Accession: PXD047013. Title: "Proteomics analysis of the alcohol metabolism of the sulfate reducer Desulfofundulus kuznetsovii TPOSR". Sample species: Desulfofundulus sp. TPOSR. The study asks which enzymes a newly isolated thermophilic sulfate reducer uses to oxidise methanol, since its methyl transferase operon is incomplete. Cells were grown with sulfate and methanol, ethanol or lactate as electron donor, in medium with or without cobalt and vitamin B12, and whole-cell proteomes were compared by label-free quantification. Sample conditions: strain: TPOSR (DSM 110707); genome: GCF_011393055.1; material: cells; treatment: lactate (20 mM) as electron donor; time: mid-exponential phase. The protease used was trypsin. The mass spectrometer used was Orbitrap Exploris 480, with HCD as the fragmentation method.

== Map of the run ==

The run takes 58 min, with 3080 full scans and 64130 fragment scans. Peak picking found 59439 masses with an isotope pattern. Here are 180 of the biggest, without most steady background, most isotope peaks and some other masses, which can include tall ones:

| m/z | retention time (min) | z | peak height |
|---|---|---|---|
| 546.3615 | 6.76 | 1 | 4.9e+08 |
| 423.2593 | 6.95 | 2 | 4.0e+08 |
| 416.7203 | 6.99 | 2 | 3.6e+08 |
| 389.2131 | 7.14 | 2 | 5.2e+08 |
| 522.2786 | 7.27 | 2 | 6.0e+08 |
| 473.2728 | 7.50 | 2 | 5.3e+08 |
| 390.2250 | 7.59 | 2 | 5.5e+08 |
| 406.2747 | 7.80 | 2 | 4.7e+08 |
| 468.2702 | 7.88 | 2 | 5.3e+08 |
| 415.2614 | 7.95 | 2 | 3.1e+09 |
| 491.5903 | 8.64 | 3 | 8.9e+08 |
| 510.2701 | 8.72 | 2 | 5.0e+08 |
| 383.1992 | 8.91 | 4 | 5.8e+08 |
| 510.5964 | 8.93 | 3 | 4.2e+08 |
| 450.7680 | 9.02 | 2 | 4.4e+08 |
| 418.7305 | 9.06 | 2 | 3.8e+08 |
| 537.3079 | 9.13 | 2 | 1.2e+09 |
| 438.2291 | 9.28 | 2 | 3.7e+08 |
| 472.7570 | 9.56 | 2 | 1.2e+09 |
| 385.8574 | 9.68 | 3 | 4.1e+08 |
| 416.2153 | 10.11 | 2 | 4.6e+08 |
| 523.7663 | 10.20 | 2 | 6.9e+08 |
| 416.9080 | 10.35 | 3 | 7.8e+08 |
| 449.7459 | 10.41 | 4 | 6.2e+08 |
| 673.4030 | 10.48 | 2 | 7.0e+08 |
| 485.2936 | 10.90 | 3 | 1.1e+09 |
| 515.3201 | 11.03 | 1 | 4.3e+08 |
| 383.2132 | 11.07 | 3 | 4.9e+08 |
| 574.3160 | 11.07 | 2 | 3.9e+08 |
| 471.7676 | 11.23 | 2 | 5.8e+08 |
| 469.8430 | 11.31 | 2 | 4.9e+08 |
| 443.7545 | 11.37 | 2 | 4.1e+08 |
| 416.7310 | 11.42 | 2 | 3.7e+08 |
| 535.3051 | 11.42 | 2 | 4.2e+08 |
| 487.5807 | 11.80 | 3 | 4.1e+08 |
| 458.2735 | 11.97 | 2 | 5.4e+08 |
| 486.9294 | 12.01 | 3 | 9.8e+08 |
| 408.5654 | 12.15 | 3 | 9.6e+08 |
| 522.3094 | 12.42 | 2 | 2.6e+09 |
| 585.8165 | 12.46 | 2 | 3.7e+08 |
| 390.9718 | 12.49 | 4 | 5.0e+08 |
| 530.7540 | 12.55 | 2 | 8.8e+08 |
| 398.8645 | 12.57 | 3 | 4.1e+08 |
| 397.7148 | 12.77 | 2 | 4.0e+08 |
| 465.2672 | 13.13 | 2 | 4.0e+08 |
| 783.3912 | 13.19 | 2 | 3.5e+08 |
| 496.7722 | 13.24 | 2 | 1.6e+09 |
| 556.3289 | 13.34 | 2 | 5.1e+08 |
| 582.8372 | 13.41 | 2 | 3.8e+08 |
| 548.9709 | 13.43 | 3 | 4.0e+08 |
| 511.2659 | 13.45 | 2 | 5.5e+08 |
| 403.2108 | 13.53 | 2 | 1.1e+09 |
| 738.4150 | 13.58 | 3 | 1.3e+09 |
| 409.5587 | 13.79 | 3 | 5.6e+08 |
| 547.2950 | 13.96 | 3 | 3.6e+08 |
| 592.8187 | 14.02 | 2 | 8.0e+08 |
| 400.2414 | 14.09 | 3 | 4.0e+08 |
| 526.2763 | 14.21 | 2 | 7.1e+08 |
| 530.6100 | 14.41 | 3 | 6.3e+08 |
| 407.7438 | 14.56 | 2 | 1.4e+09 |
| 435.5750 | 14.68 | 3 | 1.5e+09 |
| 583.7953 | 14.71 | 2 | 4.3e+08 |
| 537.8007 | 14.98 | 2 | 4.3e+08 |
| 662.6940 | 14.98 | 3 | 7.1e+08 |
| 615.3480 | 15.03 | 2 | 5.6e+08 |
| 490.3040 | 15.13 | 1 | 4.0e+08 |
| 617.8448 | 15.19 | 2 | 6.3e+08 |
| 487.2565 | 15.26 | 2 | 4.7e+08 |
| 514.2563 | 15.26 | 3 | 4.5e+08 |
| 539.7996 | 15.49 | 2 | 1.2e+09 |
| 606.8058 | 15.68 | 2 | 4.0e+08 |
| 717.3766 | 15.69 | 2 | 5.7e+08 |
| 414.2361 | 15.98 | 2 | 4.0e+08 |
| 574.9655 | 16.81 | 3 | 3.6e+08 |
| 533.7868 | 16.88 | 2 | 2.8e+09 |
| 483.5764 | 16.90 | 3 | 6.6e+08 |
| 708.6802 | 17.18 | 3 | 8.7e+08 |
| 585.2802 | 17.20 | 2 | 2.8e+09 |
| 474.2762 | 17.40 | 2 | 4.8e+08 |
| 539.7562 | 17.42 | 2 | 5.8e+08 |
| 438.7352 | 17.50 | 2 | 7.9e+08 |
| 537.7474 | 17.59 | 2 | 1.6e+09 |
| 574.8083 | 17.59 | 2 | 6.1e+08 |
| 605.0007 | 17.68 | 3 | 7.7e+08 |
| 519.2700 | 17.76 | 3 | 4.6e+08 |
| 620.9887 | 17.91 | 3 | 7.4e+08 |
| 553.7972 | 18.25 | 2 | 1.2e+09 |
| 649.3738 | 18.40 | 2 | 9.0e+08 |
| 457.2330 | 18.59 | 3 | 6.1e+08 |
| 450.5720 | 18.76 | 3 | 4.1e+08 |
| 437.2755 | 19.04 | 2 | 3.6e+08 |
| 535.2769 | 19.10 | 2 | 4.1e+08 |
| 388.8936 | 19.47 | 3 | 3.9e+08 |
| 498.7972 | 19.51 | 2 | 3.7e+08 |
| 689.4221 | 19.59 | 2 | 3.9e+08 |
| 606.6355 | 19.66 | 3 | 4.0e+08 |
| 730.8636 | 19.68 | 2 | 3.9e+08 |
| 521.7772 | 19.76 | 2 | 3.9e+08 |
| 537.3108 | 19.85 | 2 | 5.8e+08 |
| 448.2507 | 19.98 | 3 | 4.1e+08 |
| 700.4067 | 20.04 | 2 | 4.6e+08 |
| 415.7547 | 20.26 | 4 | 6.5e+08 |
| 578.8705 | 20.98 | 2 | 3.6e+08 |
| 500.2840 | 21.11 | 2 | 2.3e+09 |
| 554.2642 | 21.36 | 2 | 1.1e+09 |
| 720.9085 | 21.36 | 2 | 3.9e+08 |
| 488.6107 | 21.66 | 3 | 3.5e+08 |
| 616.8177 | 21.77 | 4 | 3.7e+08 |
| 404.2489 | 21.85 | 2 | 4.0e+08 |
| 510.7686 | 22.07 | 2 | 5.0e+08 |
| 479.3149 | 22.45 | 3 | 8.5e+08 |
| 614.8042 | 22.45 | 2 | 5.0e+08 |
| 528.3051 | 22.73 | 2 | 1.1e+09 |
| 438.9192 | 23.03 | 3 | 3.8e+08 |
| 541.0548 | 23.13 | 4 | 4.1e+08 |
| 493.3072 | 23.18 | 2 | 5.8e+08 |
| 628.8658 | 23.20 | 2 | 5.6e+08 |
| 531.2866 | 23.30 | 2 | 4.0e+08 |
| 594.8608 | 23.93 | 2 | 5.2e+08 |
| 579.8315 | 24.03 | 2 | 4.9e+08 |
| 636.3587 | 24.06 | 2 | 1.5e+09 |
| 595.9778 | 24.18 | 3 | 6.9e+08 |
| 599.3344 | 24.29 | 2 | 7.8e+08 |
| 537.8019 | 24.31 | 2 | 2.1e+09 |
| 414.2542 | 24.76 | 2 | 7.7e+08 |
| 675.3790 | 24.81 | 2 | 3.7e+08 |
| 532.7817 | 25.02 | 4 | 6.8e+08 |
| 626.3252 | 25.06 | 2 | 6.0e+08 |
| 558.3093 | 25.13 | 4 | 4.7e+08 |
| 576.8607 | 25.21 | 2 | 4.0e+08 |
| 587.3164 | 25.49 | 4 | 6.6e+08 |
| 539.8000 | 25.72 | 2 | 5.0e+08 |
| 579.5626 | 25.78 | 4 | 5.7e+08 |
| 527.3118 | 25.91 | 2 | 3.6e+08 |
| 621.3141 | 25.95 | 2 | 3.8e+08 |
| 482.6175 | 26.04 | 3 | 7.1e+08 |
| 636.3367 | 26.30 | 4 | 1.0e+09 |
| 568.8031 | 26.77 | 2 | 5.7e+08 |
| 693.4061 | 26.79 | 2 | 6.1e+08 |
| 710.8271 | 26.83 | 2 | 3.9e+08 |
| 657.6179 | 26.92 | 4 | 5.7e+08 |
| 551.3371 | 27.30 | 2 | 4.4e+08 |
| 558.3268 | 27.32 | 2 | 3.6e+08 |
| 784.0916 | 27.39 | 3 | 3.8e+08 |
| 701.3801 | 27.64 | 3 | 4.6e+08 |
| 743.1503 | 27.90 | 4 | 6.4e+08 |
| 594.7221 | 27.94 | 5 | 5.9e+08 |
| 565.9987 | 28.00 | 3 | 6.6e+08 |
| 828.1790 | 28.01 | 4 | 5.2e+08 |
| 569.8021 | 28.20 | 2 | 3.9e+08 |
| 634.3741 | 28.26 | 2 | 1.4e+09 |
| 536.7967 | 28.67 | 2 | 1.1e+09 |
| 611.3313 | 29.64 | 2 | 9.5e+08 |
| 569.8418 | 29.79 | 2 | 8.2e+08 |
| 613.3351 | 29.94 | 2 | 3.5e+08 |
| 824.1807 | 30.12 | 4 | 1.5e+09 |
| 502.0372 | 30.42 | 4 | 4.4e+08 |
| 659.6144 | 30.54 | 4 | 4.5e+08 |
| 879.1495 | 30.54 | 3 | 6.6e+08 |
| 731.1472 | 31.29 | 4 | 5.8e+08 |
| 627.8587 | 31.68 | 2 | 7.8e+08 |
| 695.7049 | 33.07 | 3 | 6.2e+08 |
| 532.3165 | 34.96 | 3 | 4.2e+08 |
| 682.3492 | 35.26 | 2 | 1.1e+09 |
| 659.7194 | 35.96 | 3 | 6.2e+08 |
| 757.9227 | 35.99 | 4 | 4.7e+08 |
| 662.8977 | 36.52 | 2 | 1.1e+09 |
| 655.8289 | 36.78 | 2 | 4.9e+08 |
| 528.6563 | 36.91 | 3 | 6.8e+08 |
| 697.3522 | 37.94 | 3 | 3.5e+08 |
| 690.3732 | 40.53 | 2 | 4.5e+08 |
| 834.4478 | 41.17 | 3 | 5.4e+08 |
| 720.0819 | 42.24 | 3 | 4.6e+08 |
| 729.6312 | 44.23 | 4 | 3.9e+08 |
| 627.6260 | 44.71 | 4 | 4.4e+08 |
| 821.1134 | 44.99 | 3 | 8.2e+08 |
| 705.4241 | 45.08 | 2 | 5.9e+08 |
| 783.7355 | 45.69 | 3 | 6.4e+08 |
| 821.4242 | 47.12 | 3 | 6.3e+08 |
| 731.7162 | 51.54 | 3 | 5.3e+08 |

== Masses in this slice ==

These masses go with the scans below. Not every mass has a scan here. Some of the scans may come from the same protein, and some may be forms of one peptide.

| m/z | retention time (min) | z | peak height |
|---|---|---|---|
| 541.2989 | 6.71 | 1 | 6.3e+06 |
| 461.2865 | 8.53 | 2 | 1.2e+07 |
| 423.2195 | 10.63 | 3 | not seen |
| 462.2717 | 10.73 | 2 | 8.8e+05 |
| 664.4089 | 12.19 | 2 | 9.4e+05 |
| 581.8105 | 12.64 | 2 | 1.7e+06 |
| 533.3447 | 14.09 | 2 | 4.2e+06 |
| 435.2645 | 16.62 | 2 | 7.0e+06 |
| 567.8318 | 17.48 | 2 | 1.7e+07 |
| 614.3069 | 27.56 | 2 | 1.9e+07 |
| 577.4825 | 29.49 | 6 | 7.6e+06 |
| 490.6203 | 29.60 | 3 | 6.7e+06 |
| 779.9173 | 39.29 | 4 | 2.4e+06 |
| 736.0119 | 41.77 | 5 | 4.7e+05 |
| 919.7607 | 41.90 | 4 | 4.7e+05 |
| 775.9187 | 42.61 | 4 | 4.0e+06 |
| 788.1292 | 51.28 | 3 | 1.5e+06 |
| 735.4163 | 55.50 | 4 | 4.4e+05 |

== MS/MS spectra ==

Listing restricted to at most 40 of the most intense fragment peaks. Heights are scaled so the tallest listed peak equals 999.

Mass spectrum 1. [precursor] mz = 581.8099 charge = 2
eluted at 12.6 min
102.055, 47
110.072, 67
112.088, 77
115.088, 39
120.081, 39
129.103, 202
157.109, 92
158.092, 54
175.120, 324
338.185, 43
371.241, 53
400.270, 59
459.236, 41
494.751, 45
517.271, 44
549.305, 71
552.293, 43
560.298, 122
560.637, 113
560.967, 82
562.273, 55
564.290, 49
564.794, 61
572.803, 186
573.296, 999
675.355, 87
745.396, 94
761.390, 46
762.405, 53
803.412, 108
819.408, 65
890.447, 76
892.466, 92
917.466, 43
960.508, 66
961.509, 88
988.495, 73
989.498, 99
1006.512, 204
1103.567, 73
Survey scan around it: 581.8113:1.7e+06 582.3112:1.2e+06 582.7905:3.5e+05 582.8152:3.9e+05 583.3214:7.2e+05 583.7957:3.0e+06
Proposed peptides:
1. RNFGSLQNAR | secure
From: Transcription termination/antitermination protein NusA (nusA, A0A1M6B4K7, Desulfofundulus thermosubterraneus)
Peak assignments: parent-NH3 2+ (573.296); y1 (175.120); y9 (1006.512); parent-H2O 2+ (572.803); b7 (803.412); y9-NH3 (989.498); y7 (745.396); y1-H2O (157.109); y8 (892.466); b6 (675.355); immonium R-NH3 (112.088); b9 (988.495); a9 (960.508); b5 (562.273); y1-NH3 (158.092); b9 2+ (494.751); b8 (917.466); b6 2+ (338.185); b8 2+ (459.236); immonium F (120.081)

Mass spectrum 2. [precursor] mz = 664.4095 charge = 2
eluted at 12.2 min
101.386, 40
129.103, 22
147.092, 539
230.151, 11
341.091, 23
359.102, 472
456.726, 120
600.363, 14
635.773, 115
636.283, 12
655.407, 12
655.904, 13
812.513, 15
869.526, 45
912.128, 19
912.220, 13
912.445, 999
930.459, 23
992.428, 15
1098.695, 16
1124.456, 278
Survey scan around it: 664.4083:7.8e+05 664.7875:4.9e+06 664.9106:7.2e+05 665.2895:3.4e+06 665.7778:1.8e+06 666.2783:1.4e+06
Proposed peptides:
1. KTTKGPQILVSR | probable
From: Transcription termination/antitermination protein NusA (nusA, A0A1M6B4K7, Desulfofundulus thermosubterraneus)
Peak assignments: y8 (869.526); y7 (812.513); y11 2+ (600.363); parent-NH3 2+ (655.904); parent-H2O 2+ (655.407); b2 (230.151)

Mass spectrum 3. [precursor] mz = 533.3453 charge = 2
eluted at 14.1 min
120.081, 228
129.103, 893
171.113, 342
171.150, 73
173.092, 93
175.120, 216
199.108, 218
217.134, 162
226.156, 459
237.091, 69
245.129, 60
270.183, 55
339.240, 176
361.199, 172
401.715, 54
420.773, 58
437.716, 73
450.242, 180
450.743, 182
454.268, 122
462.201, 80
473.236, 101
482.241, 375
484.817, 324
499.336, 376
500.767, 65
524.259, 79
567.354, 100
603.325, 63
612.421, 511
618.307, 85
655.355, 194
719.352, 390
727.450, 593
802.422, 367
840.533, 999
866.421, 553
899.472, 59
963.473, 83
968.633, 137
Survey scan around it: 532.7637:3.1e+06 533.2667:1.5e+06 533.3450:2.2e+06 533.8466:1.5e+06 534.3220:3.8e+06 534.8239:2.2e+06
Proposed peptides:
1. PKIDIPVKR | secure
From: Uncharacterized protein (GFC01_13580, A0A6N7IVU6, Desulfofundulus thermobenzoicus)
Peak assignments: y7 (840.533); y6 (727.450); y5 (612.421); b2 (226.156); y4 (499.336); y8 2+ (484.817); y1 (175.120); b3 (339.240); y8 (968.633); b4 (454.268); b5 (567.354); y7 2+ (420.773)

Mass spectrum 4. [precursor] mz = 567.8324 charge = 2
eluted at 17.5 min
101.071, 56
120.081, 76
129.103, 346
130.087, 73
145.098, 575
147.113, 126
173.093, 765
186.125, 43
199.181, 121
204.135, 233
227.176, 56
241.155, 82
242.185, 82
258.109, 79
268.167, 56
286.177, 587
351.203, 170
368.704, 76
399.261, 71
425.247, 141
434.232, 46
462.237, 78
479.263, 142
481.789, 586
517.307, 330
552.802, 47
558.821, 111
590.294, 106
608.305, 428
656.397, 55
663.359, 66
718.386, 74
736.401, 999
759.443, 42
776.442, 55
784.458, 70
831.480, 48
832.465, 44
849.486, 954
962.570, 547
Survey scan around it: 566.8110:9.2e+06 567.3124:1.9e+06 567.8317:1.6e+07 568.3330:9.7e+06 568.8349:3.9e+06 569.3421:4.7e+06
Proposed peptides:
1. TALLKEQFGK | secure
From: UDP-N-acetylmuramate--L-alanine ligase (murC, A0A1M6CDP4, Desulfofundulus thermosubterraneus)
Peak assignments: y6 (736.401); y7 (849.486); b2 (173.093); b3 (286.177); y8 2+ (481.789); a2 (145.098); y8 (962.570); y5 (608.305); y1-H2O (129.103); y9 2+ (517.307); y2 (204.135); y3 (351.203); y4 (479.263); y7 2+ (425.247); y1 (147.113); int LL-CO (199.181); parent-H2O 2+ (558.821); y5-H2O (590.294); int LK (242.185); int EQ (258.109); y4-NH3 (462.237); y6 2+ (368.704); immonium F (120.081); y6-H2O (718.386); y1-NH3 (130.087); b4 (399.261); b7 (784.458); b3-H2O (268.167); int LL (227.176); immonium Q (101.071); b6 (656.397); y7-H2O (831.480); y7-NH3 (832.465); y2-H2O (186.125)

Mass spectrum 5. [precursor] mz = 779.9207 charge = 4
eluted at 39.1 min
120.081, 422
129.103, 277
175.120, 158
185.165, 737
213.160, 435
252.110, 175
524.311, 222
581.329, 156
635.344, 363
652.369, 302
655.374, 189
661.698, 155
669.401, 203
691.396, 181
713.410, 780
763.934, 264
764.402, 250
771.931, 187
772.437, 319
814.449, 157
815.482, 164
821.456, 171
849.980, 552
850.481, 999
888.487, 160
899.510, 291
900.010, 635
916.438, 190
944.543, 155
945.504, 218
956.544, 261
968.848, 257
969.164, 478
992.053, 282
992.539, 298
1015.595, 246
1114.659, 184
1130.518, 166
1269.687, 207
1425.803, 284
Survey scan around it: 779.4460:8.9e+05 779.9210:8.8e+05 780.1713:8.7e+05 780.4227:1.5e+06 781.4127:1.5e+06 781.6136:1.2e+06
Proposed peptides:
1. VLAETRPDVM[Oxidation]VDFTTPDVVAENIKTALR | probable
From: 4-hydroxy-tetrahydrodipicolinate reductase (dapB, A0A1M6B6A5, Desulfofundulus thermosubterraneus)
Peak assignments: y13 2+ (713.410); a2 (185.165); b2 (213.160); immonium F (120.081); y13 (1425.803); y14 2+ (763.934); y9 (1015.595); y17 2+ (945.504); y10 (1114.659); y1 (175.120); y15 2+ (814.449); y8 (944.543)

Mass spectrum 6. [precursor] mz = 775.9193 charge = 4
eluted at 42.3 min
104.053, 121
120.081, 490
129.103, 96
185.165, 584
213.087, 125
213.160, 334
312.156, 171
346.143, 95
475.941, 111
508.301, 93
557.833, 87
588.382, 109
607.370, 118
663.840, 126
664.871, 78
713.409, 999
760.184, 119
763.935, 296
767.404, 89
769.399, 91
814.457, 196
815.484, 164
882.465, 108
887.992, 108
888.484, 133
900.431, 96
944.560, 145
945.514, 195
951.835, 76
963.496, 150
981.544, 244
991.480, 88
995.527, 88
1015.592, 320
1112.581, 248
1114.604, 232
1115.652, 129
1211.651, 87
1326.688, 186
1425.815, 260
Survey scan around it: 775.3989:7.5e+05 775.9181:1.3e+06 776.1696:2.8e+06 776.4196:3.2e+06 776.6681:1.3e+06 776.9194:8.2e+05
Compared with scan 5, the neutral mass is about 16.01 Da lighter. Shared peaks include scan 5's b2, y8, y9, y13, y13 2+, y14 2+, y15 2+ and y17 2+.
Proposed peptides:
1. VLAETRPDVMVDFTTPDVVAENIKTALR | secure
From: 4-hydroxy-tetrahydrodipicolinate reductase (dapB, A0A1M6B6A5, Desulfofundulus thermosubterraneus)
Peak assignments: y13 2+ (713.409); a2 (185.165); immonium F (120.081); b2 (213.160); y9 (1015.592); y14 2+ (763.935); y13 (1425.815); b10 (1112.581); b9 (981.544); y15 2+ (814.457); y17 2+ (945.514); b12 (1326.688); int PDV (312.156); y26 3+ (963.496); y8 (944.560); b12 2+ (663.840); int PD (213.087); immonium M (104.053); y11 2+ (607.370); y13 3+ (475.941); y5 (588.382); b8 (882.465); y16 2+ (887.992); int DVM (346.143); y9 2+ (508.301); b11 (1211.651); y10 2+ (557.833); y12 2+ (664.871)

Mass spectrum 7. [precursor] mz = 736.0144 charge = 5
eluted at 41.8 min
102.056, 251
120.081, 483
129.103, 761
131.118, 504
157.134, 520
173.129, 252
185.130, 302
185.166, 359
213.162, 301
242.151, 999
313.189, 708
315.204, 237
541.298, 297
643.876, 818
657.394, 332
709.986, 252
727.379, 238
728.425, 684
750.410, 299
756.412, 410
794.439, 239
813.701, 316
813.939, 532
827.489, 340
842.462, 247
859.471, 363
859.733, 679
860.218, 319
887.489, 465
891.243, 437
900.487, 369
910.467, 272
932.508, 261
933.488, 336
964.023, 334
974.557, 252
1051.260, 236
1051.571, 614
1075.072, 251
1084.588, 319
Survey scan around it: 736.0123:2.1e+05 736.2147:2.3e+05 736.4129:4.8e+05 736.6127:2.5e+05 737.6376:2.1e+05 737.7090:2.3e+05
Proposed peptides:
1. IQAIVNELNGEKIDVIKWNPDPSKFVAAALSPAK | probable
From: Transcription termination/antitermination protein NusA (nusA, A0A1M6B4K7, Desulfofundulus thermosubterraneus)
Peak assignments: b2 (242.151); y13 2+ (643.876); y1-H2O (129.103); b3 (313.189); y8 (728.425); immonium F (120.081); y9 (827.489); y18 2+ (964.023); y7 (657.394); b7-H2O (750.410); y26 3+ (932.508); y10 (974.557); immonium E (102.056); y3 (315.204)

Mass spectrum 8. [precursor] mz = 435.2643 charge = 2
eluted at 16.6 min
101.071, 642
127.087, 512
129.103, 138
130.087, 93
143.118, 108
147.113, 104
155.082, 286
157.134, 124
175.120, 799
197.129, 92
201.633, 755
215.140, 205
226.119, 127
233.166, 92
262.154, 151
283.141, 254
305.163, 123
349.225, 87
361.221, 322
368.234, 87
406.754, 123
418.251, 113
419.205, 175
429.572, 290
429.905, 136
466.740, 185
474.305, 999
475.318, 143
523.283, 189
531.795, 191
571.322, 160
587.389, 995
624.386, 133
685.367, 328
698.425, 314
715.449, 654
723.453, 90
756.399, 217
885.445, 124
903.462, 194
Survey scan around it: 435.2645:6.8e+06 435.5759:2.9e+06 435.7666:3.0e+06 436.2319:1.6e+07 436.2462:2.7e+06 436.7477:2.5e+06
Proposed peptides:
1. GPQILVSR | secure
From: Transcription termination/antitermination protein NusA (nusA, A0A1M6B4K7, Desulfofundulus thermosubterraneus)
Peak assignments: y4 (474.305); y5 (587.389); y1 (175.120); y6 (715.449); immonium Q (101.071); a2 (127.087); y3 (361.221); y6-NH3 (698.425); b2 (155.082); b3 (283.141); y2 (262.154); int PQ (226.119); y7 2+ (406.754); y6-H2O 2+ (349.225)

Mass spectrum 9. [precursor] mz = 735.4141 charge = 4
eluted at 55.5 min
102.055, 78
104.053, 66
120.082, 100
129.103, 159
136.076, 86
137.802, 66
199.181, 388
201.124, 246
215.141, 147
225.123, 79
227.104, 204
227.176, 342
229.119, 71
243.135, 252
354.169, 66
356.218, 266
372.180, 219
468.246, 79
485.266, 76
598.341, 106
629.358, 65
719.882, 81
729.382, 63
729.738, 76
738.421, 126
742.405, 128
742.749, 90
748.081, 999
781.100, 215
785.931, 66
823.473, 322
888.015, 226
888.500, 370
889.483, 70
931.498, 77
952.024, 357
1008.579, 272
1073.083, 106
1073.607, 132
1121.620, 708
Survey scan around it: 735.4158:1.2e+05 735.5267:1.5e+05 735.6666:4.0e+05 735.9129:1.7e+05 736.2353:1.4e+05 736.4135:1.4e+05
Proposed peptides:
1. LLELEVPELQEGLVELKAIAREAGYR | probable
From: Transcription termination/antitermination protein NusA (nusA, A0A1M6B4K7, Desulfofundulus thermosubterraneus)
Peak assignments: y20 3+ (748.081); y20 2+ (1121.620); a2 (199.181); y17 2+ (952.024); b2 (227.176); y15 2+ (823.473); y18 2+ (1008.579); b3 (356.218); int LE (243.135); int EV-CO (201.124); int ELE (372.180); y21 3+ (781.100); int PE (227.104); int LE-CO (215.141); y13 2+ (738.421); y19 2+ (1073.083); b5 (598.341); immonium Y (136.076); int PELQ (468.246); int LE-H2O (225.123); immonium E (102.055); int EV (229.119); int ELE-H2O (354.169)

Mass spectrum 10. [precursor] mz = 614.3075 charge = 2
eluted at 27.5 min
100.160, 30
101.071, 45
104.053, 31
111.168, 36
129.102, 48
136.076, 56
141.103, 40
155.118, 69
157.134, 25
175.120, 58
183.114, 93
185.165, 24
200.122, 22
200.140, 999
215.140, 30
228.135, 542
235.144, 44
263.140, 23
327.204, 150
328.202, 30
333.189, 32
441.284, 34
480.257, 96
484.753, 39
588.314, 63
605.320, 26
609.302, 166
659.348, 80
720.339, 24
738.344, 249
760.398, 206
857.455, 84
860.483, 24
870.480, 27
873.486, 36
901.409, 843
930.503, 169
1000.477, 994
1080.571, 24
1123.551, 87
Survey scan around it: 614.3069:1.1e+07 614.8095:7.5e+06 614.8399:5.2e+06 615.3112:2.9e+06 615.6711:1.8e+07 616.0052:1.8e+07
Proposed peptides:
1. NIVYEEFASR | secure
From: Transcription termination/antitermination protein NusA (nusA, A0A1M6B4K7, Desulfofundulus thermosubterraneus)
Peak assignments: a2 (200.140); y8 (1000.477); y7 (901.409); b2 (228.135); y6 (738.344); y5 (609.302); b3 (327.204); y4 (480.257); y1 (175.120); immonium Y (136.076); int VY-CO (235.144); y3 (333.189); y6-H2O (720.339); int VY (263.140)

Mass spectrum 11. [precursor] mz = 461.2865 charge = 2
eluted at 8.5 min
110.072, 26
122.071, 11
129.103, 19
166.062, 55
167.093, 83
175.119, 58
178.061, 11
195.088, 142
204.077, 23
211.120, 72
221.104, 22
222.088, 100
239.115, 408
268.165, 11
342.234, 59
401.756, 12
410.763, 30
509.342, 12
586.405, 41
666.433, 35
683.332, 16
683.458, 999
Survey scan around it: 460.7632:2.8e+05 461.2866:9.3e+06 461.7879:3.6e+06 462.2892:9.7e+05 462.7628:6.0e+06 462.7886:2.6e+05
Proposed peptides:
1. THPGLLKR | secure
From: Transcription termination/antitermination protein NusA (nusA, A0A1M6B4K7, Desulfofundulus thermosubterraneus)
Peak assignments: y6 (683.458); b2 (239.115); a2 (211.120); y6 2+ (342.234); y1 (175.119); y5 (586.405); y6-NH3 (666.433); y7 2+ (410.763); immonium H (110.072); b2-H2O (221.104); int PGL (268.165)

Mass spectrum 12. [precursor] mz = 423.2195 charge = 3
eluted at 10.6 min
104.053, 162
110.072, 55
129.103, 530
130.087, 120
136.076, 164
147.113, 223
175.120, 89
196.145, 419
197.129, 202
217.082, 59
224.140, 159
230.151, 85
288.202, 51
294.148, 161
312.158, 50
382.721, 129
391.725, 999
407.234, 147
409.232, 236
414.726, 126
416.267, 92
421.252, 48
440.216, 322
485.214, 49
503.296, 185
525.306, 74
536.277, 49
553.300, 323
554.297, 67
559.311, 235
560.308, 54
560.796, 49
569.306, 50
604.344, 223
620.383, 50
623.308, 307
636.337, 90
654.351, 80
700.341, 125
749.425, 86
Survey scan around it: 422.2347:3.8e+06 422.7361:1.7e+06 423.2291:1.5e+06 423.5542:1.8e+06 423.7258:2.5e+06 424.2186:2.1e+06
Proposed peptides: none found

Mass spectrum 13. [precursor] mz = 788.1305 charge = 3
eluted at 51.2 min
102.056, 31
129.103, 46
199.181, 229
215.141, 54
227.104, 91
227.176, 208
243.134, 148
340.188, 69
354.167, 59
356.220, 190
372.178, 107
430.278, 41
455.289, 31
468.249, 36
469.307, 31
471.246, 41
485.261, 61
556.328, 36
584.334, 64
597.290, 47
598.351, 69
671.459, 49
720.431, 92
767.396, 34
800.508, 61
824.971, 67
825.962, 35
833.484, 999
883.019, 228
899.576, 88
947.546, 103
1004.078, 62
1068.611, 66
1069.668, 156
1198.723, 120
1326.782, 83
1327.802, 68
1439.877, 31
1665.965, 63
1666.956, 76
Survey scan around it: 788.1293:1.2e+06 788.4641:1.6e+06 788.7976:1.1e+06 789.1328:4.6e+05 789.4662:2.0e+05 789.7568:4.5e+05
Against scan 9, the neutral mass is about 576.26 Da lighter. Recurring here: scan 9's b2, b3 and b5. Shifted by that mass, divided by the ion's charge: that scan's y20 2+ to 833.484 (y15 2+ here).
Proposed peptides:
1. LLELEVPELQEGLVELKAIAR | secure
From: Transcription termination/antitermination protein NusA (nusA, A0A1M6B4K7, Desulfofundulus thermosubterraneus)
Peak assignments: y15 2+ (833.484); a2 (199.181); y16 2+ (883.019); b2 (227.176); b3 (356.220); y10 (1069.668); int LE (243.134); y11 (1198.723); int ELE (372.178); y17 2+ (947.546); y13 2+ (720.431); int PE (227.104); y8 (899.576); y12 (1326.782); y15 M+1 (1666.956); int PEL (340.188); b5 (598.351); y15-NH3 2+ (824.971); y19 2+ (1068.611); y15 (1665.965); y18 2+ (1004.078); int LELE (485.261); y7 (800.508); int ELE-H2O (354.167); int LE-CO (215.141); y6 (671.459); int PELQE (597.290); y4 (430.278); int ELEV (471.246); int PELQ (468.249); int LVEL (455.289); b4 (469.307); y13 (1439.877); immonium E (102.056)

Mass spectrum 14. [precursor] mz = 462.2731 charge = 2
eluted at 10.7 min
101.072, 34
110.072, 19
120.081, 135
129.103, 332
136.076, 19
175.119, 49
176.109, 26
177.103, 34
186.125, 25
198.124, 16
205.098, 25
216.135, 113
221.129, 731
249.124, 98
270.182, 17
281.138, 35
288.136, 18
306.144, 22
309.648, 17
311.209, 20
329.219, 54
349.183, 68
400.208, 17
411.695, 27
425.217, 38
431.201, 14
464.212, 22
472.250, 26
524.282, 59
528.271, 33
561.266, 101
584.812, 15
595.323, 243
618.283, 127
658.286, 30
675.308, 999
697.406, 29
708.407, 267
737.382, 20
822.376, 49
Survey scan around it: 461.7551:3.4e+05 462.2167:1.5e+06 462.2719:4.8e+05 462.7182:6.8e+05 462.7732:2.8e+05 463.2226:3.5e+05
Proposed peptides:
1. SKIAVYSR | secure
From: Transcription termination/antitermination protein NusA (nusA, A0A1M6B4K7, Desulfofundulus thermosubterraneus)
Peak assignments: y6 (708.407); y5 (595.323); b2 (216.135); y4 (524.282); b3 (329.219); y1 (175.119); y3 (425.217); b3-H2O (311.209); immonium Y (136.076); b2-H2O (198.124)
Further peaks fit a co-eluting peptide: TFGGPDSSR/2 at m/z 462.22, with b2 (249.124); b3 (306.144); y3 (349.183); y4 (464.212); y5 (561.266); y6 (618.283); y7 (675.308); y8 (822.376)

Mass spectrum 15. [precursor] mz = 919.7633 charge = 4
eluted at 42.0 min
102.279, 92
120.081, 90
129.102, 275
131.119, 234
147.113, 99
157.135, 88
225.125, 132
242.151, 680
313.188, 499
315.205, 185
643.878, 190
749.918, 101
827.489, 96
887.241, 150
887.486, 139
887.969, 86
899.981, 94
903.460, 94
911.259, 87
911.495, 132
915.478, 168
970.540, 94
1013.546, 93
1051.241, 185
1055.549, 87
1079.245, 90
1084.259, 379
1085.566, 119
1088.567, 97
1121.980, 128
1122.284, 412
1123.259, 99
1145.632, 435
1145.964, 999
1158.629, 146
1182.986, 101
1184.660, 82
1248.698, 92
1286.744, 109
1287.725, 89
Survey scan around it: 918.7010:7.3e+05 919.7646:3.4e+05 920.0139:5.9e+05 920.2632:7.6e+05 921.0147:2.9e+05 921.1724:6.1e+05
The same neutral mass as scan 7, in a different charge state and at about the same time. The peaks in common include that scan's b2, b3, y3 and y13 2+.
Proposed peptides:
1. IQAIVNELNGEKIDVIKWNPDPSKFVAAALSPAK | probable
From: Transcription termination/antitermination protein NusA (nusA, A0A1M6B4K7, Desulfofundulus thermosubterraneus)
Peak assignments: y32 3+ M+1 (1145.964); b2 (242.151); b3 (313.188); y32 3+ (1145.632); y30 3+ (1084.259); y1-H2O (129.102); y13 2+ (643.878); y3 (315.205); y29 3+ (1051.241); b2-NH3 (225.125); y13 (1286.744); y15 2+ (749.918); y1 (147.113); y17 2+ (899.981); immonium F (120.081)

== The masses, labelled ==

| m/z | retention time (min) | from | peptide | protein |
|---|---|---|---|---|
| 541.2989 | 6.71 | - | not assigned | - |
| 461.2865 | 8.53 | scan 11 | THPGLLKR | nusA |
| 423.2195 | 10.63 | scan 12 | not assigned | - |
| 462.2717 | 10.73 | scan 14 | SKIAVYSR | nusA |
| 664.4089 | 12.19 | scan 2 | KTTKGPQILVSR | nusA |
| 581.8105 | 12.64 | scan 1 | RNFGSLQNAR | nusA |
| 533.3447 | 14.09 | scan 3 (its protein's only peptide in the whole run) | PKIDIPVKR | Uncharacterized protein (A0A6N7IVU6) (rests on one peptide) |
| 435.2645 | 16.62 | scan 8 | GPQILVSR | nusA |
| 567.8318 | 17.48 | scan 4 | TALLKEQFGK | murC |
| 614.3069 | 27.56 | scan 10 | NIVYEEFASR | nusA |
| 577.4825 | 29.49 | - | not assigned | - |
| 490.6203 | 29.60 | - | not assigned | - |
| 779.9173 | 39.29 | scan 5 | VLAETRPDVM[Oxidation]VDFTTPDVVAENIKTALR | dapB |
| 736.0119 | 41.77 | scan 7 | IQAIVNELNGEKIDVIKWNPDPSKFVAAALSPAK | nusA |
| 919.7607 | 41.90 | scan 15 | IQAIVNELNGEKIDVIKWNPDPSKFVAAALSPAK | nusA |
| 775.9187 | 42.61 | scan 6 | VLAETRPDVMVDFTTPDVVAENIKTALR | dapB |
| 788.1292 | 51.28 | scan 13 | LLELEVPELQEGLVELKAIAR | nusA |
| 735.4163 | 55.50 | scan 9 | LLELEVPELQEGLVELKAIAREAGYR | nusA |

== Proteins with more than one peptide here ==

- Scans 1, 2, 7, 8, 9, 10, 11, 13, 14 and 15: 9 peptides of Transcription termination/antitermination protein NusA (nusA, A0A1M6B4K7, Desulfofundulus thermosubterraneus). These scans cover residues 37-46, 124-133, 187-240 and 258-291 of its 361 residues.